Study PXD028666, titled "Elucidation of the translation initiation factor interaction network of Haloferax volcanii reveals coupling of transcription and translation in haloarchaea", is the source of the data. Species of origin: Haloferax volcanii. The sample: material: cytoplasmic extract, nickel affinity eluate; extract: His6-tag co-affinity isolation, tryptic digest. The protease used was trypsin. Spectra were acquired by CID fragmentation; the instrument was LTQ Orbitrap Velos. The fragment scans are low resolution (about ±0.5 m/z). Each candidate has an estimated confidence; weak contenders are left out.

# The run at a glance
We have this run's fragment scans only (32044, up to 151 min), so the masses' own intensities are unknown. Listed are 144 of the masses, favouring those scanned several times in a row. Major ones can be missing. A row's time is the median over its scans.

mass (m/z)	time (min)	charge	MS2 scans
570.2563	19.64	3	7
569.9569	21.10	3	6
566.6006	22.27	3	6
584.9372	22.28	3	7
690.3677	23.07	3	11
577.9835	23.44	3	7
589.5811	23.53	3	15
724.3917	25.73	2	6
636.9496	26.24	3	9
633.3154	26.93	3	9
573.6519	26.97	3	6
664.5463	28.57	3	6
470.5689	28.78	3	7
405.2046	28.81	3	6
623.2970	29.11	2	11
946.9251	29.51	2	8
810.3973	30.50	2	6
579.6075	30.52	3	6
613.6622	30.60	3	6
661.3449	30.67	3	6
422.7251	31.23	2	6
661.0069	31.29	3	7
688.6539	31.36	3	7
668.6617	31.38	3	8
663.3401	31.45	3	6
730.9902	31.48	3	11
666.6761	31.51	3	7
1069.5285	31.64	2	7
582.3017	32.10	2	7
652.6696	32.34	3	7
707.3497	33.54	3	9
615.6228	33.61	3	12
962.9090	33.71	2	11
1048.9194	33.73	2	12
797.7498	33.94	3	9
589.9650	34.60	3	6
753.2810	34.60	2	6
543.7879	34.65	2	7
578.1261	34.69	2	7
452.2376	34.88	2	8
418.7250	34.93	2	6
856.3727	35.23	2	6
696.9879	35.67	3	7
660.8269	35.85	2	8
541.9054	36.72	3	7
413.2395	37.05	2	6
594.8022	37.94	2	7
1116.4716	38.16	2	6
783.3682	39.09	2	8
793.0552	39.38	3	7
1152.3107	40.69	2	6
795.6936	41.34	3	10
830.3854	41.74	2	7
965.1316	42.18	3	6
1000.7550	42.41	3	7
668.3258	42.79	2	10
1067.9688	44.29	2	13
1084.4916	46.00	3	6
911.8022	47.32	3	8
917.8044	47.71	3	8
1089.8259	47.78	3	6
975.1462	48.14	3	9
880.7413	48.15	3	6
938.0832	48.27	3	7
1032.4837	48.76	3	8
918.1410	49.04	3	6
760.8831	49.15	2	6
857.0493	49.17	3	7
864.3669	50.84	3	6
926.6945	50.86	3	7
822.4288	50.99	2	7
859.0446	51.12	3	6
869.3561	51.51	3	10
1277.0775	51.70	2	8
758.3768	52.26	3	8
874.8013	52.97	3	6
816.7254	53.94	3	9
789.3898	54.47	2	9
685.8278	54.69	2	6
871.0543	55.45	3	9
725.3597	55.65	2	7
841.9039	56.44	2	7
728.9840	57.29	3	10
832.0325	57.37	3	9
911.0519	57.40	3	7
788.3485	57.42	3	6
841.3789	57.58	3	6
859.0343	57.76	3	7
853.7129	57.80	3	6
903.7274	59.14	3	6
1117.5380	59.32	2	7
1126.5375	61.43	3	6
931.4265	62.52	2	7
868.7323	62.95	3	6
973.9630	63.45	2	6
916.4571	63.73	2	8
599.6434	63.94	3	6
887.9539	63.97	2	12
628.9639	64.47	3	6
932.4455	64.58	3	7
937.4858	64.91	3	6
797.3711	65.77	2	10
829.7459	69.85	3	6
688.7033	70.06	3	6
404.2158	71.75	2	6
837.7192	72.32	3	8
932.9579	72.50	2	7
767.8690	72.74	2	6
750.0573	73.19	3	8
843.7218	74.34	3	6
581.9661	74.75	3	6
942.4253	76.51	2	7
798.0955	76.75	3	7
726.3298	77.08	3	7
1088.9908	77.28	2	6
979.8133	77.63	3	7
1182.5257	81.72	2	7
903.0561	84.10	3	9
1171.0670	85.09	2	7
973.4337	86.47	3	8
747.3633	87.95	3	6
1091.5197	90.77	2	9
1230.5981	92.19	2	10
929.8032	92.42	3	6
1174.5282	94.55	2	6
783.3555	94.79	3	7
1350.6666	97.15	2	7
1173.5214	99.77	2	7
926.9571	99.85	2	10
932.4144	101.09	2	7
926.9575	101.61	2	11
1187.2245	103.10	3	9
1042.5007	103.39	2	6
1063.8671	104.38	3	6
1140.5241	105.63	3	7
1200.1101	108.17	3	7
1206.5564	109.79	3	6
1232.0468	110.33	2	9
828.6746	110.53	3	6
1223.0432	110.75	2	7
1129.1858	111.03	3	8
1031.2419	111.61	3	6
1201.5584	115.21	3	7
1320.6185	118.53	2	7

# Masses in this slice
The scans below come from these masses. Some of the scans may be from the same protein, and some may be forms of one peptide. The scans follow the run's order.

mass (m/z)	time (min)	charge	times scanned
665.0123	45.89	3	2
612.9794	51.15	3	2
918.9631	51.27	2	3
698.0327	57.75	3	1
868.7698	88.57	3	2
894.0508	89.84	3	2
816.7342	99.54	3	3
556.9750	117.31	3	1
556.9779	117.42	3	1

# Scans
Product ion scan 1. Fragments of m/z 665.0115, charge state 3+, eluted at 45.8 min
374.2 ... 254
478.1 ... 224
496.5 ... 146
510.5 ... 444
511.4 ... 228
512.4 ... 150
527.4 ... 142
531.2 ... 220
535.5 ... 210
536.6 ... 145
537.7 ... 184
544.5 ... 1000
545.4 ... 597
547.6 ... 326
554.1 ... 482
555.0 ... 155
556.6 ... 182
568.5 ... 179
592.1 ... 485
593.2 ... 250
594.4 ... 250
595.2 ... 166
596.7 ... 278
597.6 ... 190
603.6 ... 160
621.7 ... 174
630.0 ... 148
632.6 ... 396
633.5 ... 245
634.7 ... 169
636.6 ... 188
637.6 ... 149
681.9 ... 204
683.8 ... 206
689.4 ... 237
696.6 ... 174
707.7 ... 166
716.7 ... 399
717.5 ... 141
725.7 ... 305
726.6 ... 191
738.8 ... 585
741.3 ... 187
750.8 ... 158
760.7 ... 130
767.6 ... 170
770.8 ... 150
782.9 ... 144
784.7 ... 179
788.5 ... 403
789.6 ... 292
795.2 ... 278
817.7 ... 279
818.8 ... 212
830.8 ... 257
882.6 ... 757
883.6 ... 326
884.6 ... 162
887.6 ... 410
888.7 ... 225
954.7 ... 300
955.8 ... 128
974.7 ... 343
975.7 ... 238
Interpretation: RINQLAADHSVEDLQQR
ID confidence: high
Runners-up: none
Protein: Sugar-specific transcriptional regulator TrmB (JK351_19115, A0A8T5CIX9)
Peaks accounted for:
510.5,b9^2
544.5,y4
554.1,b10^2
556.6,y9^2
603.6,b11^2
696.6,b6
716.7,b13-18^2
725.7,b13^2
767.6,b7
788.5,y6
882.6,b8
883.6,b8 M+1
887.6,y7
888.7,y7 M+1
974.7,y8
975.7,y8 M+1

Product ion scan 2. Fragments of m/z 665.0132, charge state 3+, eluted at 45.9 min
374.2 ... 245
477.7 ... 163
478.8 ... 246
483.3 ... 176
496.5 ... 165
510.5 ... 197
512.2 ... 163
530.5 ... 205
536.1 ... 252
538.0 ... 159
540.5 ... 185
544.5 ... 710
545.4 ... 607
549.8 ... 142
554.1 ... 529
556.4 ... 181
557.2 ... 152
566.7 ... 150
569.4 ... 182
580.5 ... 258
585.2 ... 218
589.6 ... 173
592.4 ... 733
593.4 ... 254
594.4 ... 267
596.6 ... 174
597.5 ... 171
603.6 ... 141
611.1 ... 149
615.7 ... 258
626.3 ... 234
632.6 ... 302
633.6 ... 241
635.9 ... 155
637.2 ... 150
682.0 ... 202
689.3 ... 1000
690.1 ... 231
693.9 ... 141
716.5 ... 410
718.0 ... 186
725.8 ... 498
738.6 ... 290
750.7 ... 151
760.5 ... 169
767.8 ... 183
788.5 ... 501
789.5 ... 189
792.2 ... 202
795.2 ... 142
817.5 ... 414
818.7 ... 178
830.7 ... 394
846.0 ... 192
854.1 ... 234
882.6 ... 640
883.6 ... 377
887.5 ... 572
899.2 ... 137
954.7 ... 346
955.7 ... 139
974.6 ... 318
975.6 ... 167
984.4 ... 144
The same precursor as scan 1 and at about the same time. Shared peaks include that scan's b10^2, b11^2, b13^2, y4, y6, y7, y8 and y9^2.
Interpretation: RINQLAADHSVEDLQQR
ID confidence: high
Runners-up: none
Protein: Sugar-specific transcriptional regulator TrmB (JK351_19115, A0A8T5CIX9)
Peaks accounted for:
510.5,b9^2
544.5,y4
554.1,b10^2
556.4,y9^2
603.6,b11^2
725.8,b13^2
788.5,y6
789.5,y6 M+1
846.0,b15^2
882.6,b8
883.6,b8 M+1
887.5,y7
974.6,y8
975.6,y8 M+1

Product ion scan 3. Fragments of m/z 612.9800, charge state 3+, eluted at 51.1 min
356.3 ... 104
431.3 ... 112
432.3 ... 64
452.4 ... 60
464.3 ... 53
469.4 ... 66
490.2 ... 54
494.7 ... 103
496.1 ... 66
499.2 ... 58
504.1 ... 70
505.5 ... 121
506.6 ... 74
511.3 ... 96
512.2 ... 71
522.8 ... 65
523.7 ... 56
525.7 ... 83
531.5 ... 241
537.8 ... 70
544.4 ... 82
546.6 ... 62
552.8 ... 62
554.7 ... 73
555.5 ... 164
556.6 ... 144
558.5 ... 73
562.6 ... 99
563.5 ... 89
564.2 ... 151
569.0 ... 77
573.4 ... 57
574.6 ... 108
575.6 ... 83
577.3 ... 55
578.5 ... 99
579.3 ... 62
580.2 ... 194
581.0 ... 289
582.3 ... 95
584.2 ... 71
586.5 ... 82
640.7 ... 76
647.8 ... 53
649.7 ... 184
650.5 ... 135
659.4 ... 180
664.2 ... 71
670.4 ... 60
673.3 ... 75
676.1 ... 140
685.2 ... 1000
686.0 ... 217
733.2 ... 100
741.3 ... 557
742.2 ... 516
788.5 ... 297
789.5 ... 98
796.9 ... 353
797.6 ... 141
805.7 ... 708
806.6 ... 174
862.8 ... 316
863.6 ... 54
Relative to scan 1, this peptide measures about 156.09 Da lighter. The peaks in common include scan 1's y4 and y6. Moved by the same mass, divided by the ion's charge: scan 1's b11^2 to 525.7 (b10^2 here).
Interpretation: INQLAADHSVEDLQQR
ID confidence: high
Runners-up: none
Protein: Sugar-specific transcriptional regulator TrmB (JK351_19115, A0A8T5CIX9)
Peaks accounted for:
356.3,b3
431.3,y3
452.4,b4-17
469.4,b4
525.7,b10^2
544.4,y4
649.7,y11^2
659.4,y5
685.2,y12^2
741.3,y13^2
788.5,y6
789.5,y6 M+1
805.7,y14^2
862.8,y15^2

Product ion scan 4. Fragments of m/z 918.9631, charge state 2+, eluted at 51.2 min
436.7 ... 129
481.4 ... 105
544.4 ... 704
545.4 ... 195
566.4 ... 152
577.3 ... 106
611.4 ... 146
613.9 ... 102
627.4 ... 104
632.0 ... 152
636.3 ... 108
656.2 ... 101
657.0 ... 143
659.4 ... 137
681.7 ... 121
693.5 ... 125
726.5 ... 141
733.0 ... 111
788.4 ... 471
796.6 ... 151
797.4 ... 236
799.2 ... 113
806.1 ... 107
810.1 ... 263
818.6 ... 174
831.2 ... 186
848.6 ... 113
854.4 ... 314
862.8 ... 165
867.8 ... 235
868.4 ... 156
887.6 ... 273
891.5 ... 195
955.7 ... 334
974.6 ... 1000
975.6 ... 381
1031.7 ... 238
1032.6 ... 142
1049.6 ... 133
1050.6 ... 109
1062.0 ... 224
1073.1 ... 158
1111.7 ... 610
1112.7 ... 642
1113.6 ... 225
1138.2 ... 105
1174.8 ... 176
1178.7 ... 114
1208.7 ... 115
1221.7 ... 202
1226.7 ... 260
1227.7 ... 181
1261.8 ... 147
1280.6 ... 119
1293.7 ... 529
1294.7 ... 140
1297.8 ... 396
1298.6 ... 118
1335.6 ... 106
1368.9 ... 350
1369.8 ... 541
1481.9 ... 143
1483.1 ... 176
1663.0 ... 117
Same neutral mass as scan 3, in a different charge state and at about the same time. Recurring here: that scan's y4, y5, y6 and y15^2.
Interpretation: INQLAADHSVEDLQQR
ID confidence: high
Runners-up: none
Protein: Sugar-specific transcriptional regulator TrmB (JK351_19115, A0A8T5CIX9)
Peaks accounted for:
544.4,y4
545.4,y4 M+1
611.4,b6
613.9,y10^2
659.4,y5
726.5,b7
788.4,y6
862.8,y15^2
887.6,y7
974.6,y8
975.6,y8 M+1
1031.7,b10-18
1049.6,b10
1050.6,b10 M+1
1111.7,y9
1178.7,b11
1208.7,y10-18
1226.7,y10
1227.7,y10 M+1
1293.7,b12
1294.7,b12 M+1
1297.8,y11
1298.6,y11 M+1
1368.9,y12
1481.9,y13
1663.0,b15

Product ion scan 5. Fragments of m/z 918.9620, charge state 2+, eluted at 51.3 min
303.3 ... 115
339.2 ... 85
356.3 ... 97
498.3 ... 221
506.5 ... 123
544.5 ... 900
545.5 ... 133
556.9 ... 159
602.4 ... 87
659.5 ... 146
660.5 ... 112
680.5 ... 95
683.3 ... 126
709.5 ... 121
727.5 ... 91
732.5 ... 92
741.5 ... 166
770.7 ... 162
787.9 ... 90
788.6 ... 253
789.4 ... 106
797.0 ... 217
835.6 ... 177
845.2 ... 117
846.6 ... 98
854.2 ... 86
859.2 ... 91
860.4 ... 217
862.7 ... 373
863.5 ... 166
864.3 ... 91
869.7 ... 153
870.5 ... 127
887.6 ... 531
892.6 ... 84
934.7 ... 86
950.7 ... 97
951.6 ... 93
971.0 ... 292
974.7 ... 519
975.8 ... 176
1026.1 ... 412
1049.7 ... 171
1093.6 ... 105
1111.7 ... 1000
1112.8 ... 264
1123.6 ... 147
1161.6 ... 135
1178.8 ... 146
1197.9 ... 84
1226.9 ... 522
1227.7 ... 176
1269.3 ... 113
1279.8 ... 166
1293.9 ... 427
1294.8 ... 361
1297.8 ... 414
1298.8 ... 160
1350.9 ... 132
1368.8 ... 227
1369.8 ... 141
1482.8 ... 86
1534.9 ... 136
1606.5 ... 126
The same precursor as scan 4 and at about the same time. Shared peaks include scan 4's y6, y7, y8, y9, y10, y11, y12 and y15^2.
Interpretation: INQLAADHSVEDLQQR
ID confidence: high
Runners-up: none
Protein: Sugar-specific transcriptional regulator TrmB (JK351_19115, A0A8T5CIX9)
Peaks accounted for:
303.3,y2
356.3,b3
544.5,y4
545.5,y4 M+1
659.5,y5
709.5,b7-17
741.5,y13^2
788.6,y6
789.4,y6 M+1
835.6,a8
846.6,b8-17
862.7,y15^2
869.7,y7-18
887.6,y7
950.7,b9
974.7,y8
975.8,y8 M+1
1049.7,b10
1111.7,y9
1112.8,y9 M+1
1161.6,b11-17
1178.8,b11
1226.9,y10
1227.7,y10 M+1
1279.8,y11-18
1293.9,b12
1294.8,b12 M+1
1297.8,y11
1298.8,y11 M+1
1368.8,y12
1369.8,y12 M+1
1534.9,b14

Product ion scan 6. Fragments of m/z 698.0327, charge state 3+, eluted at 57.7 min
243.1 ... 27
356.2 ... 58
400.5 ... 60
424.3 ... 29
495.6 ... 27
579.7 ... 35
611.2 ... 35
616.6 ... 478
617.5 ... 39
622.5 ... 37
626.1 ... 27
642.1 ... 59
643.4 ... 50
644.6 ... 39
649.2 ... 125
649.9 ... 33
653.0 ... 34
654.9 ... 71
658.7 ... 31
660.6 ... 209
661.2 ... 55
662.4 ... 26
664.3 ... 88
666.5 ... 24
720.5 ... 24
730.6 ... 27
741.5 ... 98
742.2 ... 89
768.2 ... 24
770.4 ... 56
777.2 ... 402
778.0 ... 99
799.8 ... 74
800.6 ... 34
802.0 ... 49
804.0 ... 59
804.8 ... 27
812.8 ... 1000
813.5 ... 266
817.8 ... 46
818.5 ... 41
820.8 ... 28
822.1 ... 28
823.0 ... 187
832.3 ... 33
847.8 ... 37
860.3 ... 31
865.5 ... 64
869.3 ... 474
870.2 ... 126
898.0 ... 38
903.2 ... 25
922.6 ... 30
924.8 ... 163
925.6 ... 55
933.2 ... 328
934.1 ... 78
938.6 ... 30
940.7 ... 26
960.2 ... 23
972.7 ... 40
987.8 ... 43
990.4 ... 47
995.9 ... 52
Against scan 3, the neutral mass is about 255.16 Da heavier. Recurring here: that scan's b3. Moved by the same mass, divided by the ion's charge: that scan's y11^2 to 777.2 (y13^2 here), y12^2 to 812.8 (y14^2 here), y13^2 to 869.3 (y15^2 here), y14^2 to 933.2 (y16^2 here).
Interpretation: INQLAADHSVEDLQQRVR
ID confidence: fairly high
Runners-up: none
Protein: Sugar-specific transcriptional regulator TrmB (JK351_19115, A0A8T5CIX9)
Peaks accounted for:
356.2,b3
660.6,y17^3
741.5,y12^2
777.2,y13^2
812.8,y14^2
823.0,b15-18^2
869.3,y15^2
933.2,y16^2

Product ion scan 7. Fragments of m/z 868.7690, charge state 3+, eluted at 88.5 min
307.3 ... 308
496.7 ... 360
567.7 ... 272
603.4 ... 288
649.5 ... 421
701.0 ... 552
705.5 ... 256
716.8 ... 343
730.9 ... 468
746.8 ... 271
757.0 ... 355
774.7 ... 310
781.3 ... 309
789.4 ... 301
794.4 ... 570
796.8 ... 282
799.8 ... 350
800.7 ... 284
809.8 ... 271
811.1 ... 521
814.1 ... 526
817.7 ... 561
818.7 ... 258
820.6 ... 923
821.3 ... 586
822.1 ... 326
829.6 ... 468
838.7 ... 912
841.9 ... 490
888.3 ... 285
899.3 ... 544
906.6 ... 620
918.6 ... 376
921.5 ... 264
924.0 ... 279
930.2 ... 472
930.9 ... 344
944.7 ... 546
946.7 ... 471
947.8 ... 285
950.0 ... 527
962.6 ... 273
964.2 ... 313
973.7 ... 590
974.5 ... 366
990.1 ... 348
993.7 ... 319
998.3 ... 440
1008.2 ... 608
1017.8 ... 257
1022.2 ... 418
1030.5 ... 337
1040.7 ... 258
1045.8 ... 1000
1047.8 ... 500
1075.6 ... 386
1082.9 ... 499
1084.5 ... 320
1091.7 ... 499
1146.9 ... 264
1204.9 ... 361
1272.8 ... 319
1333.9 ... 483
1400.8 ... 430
Interpretation: RAGYEQSLSVLQQVTDESDIHTK
ID confidence: high
Runners-up: none
Protein: Lipoyl synthase (lipA, A0A6C0UQG1)
Peaks accounted for:
567.7,y15^3
701.0,y12^2
705.5,b6
829.6,y7
944.7,y8
1045.8,y9
1091.7,b10
1204.9,b11
1272.8,y11
1400.8,y12

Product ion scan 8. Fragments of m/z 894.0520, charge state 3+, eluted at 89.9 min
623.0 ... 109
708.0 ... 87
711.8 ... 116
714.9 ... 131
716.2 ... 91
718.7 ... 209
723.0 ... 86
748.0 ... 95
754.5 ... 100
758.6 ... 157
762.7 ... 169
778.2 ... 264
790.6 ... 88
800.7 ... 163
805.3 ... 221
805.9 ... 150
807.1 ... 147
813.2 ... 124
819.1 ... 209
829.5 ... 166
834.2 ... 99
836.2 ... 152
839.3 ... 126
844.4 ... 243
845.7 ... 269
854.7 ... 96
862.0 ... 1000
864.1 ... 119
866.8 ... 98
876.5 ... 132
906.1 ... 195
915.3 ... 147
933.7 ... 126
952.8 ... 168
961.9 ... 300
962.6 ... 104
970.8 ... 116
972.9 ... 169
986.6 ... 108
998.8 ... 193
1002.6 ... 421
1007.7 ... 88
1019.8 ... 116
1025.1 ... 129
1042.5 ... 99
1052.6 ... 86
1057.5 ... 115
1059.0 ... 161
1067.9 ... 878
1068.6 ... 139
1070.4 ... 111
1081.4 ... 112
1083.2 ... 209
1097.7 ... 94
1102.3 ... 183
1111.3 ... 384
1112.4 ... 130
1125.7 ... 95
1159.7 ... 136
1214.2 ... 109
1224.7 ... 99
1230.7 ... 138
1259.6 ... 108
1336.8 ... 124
Interpretation: no reliable match

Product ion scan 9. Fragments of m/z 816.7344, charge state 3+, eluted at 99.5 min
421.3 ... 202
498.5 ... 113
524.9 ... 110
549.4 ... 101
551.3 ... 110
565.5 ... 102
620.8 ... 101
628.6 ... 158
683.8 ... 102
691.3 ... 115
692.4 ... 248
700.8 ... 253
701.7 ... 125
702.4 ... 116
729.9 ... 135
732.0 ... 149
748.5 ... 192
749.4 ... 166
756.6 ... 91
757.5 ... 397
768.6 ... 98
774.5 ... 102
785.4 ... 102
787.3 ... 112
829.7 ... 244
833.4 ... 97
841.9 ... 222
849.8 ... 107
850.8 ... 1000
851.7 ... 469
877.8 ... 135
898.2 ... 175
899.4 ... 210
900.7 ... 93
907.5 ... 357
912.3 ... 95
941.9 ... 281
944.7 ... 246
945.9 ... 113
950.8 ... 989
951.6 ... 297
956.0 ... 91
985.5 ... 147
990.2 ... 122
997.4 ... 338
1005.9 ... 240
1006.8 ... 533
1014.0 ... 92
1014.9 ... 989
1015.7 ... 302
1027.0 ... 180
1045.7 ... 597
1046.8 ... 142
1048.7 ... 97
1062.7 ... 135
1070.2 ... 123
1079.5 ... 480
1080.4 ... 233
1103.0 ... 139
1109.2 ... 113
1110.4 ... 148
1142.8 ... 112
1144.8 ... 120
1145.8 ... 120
Compared with scan 7, the neutral mass is about 156.10 Da lighter. The peaks in common include scan 7's y7, y8 and y9. Shifted by that mass: that scan's b6 to 549.4 (b5 here), b11 to 1048.7 (b10 here).
Interpretation: AGYEQSLSVLQQVTDESDIHTK
ID confidence: high
Runners-up: none
Protein: Lipoyl synthase (lipA, A0A6C0UQG1)
Peaks accounted for:
421.3,b4
498.5,y4
549.4,b5
757.5,y13^2
829.7,y7
850.8,y15^2
944.7,y8
950.8,y17^2
1014.9,y18^2
1045.7,y9
1046.8,y9 M+1
1048.7,b10
1079.5,y19^2
1144.8,y10

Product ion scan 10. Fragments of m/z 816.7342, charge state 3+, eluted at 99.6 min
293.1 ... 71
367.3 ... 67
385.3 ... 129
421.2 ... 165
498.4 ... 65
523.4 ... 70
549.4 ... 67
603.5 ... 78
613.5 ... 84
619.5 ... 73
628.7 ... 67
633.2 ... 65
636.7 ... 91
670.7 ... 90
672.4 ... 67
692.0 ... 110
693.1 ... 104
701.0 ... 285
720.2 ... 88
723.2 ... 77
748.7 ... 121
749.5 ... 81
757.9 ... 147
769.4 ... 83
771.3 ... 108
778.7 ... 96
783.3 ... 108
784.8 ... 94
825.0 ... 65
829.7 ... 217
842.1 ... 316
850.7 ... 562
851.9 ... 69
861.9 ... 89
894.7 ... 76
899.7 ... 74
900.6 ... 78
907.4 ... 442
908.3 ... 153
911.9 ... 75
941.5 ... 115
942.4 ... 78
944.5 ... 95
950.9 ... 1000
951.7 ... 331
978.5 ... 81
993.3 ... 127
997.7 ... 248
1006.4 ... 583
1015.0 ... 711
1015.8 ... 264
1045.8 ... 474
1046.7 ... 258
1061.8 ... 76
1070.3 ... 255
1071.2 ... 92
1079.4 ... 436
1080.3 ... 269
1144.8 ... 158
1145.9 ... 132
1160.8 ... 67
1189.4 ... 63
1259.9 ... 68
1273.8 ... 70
The same precursor as scan 9 and at about the same time. The peaks in common include scan 9's y8, y9, y10, y13^2, y15^2, y17^2, y18^2 and y19^2.
Interpretation: AGYEQSLSVLQQVTDESDIHTK
ID confidence: high
Runners-up: none
Protein: Lipoyl synthase (lipA, A0A6C0UQG1)
Peaks accounted for:
367.3,y3-18
385.3,y3
421.2,b4
498.4,y4
523.4,y9^2
549.4,b5
613.5,y5
619.5,b6-17
692.0,y12-18^2
701.0,y12^2
748.7,y13-18^2
757.9,y13^2
829.7,y7
850.7,y15^2
907.4,y16^2
944.5,y8
950.9,y17^2
1015.0,y18^2
1045.8,y9
1046.7,y9 M+1
1070.3,y19-18^2
1079.4,y19^2
1144.8,y10
1145.9,y10 M+1
1160.8,y20^2
1189.4,y21^2

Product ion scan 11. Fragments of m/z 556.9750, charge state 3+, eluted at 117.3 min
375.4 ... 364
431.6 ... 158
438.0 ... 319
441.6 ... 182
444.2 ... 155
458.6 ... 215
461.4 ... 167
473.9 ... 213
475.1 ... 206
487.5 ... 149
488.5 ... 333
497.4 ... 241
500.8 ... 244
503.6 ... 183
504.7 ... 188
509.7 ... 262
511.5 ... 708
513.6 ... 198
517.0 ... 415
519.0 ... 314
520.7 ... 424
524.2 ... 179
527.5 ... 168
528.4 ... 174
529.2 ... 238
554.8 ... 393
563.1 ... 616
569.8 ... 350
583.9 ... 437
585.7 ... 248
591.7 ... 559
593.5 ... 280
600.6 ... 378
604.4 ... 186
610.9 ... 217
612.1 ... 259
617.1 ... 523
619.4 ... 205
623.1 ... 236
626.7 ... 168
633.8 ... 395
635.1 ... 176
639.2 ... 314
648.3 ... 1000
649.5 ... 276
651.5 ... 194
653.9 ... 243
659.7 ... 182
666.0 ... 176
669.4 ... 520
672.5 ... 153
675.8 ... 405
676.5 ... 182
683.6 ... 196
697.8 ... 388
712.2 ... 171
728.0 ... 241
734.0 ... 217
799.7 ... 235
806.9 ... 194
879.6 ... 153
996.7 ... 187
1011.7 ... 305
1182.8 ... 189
Interpretation: KYLGWFSELGIVTR
ID confidence: high
Runners-up: none
Protein: Sugar-specific transcriptional regulator TrmB (JK351_19115, A0A8T5CIX9)
Peaks accounted for:
375.4,y3
438.0,y8^2
488.5,y4
497.4,b8-18^2
511.5,y9^2
527.5,y5-18
528.4,y5-17
563.1,b9^2
591.7,b10^2
604.4,y10^2
648.3,b11^2 or b5
697.8,b12^2
1011.7,b8

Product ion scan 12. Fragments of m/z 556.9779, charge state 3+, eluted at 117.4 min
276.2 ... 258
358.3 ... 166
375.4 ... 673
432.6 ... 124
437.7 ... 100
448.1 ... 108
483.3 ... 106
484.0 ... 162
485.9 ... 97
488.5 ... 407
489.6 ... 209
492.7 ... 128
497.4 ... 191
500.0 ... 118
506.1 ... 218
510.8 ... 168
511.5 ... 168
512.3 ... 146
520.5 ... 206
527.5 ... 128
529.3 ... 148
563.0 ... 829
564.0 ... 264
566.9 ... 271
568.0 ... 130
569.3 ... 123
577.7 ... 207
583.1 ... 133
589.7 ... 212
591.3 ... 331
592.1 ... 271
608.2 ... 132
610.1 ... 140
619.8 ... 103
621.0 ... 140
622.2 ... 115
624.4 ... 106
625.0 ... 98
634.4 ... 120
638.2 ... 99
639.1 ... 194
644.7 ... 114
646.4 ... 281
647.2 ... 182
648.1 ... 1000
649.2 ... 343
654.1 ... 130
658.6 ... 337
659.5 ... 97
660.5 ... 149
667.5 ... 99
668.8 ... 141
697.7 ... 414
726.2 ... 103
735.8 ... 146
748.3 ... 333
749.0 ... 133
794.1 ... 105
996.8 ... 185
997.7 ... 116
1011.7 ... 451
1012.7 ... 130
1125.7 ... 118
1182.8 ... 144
The same precursor as scan 11 and at about the same time. Recurring here: scan 11's b8, b9^2, b10^2, b12^2, y3, y4 and y9^2.
Interpretation: KYLGWFSELGIVTR
ID confidence: high
Runners-up: none
Protein: Sugar-specific transcriptional regulator TrmB (JK351_19115, A0A8T5CIX9)
Peaks accounted for:
276.2,y2
358.3,y3-17
375.4,y3
488.5,y4
511.5,y9^2
527.5,y5-18
563.0,b9^2
591.3,b10^2
639.1,b11-18^2
648.1,b11^2
658.6,y6
659.5,y6 M+1
697.7,b12^2
748.3,b13^2
1011.7,b8
1012.7,b8 M+1

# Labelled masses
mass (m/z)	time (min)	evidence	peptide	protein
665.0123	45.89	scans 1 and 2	RINQLAADHSVEDLQQR	Sugar-specific transcriptional regulator TrmB (A0A8T5CIX9)
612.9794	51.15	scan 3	INQLAADHSVEDLQQR	Sugar-specific transcriptional regulator TrmB (A0A8T5CIX9)
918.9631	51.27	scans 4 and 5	INQLAADHSVEDLQQR	Sugar-specific transcriptional regulator TrmB (A0A8T5CIX9)
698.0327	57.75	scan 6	INQLAADHSVEDLQQRVR	Sugar-specific transcriptional regulator TrmB (A0A8T5CIX9)
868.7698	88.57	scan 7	RAGYEQSLSVLQQVTDESDIHTK	lipA
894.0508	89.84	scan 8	not assigned	-
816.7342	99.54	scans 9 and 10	AGYEQSLSVLQQVTDESDIHTK	lipA
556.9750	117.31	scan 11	KYLGWFSELGIVTR	Sugar-specific transcriptional regulator TrmB (A0A8T5CIX9)
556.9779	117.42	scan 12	KYLGWFSELGIVTR	Sugar-specific transcriptional regulator TrmB (A0A8T5CIX9)

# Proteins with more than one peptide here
- Scans 1, 2, 3, 4, 5, 6, 11 and 12: 4 peptides of Sugar-specific transcriptional regulator TrmB (JK351_19115, A0A8T5CIX9). These scans cover residues 55-68 and 87-105 of its 175 residues.
- Scans 7, 9 and 10: 2 peptides of Lipoyl synthase (lipA, A0A6C0UQG1). These scans cover residues 180-202 of its 311 residues.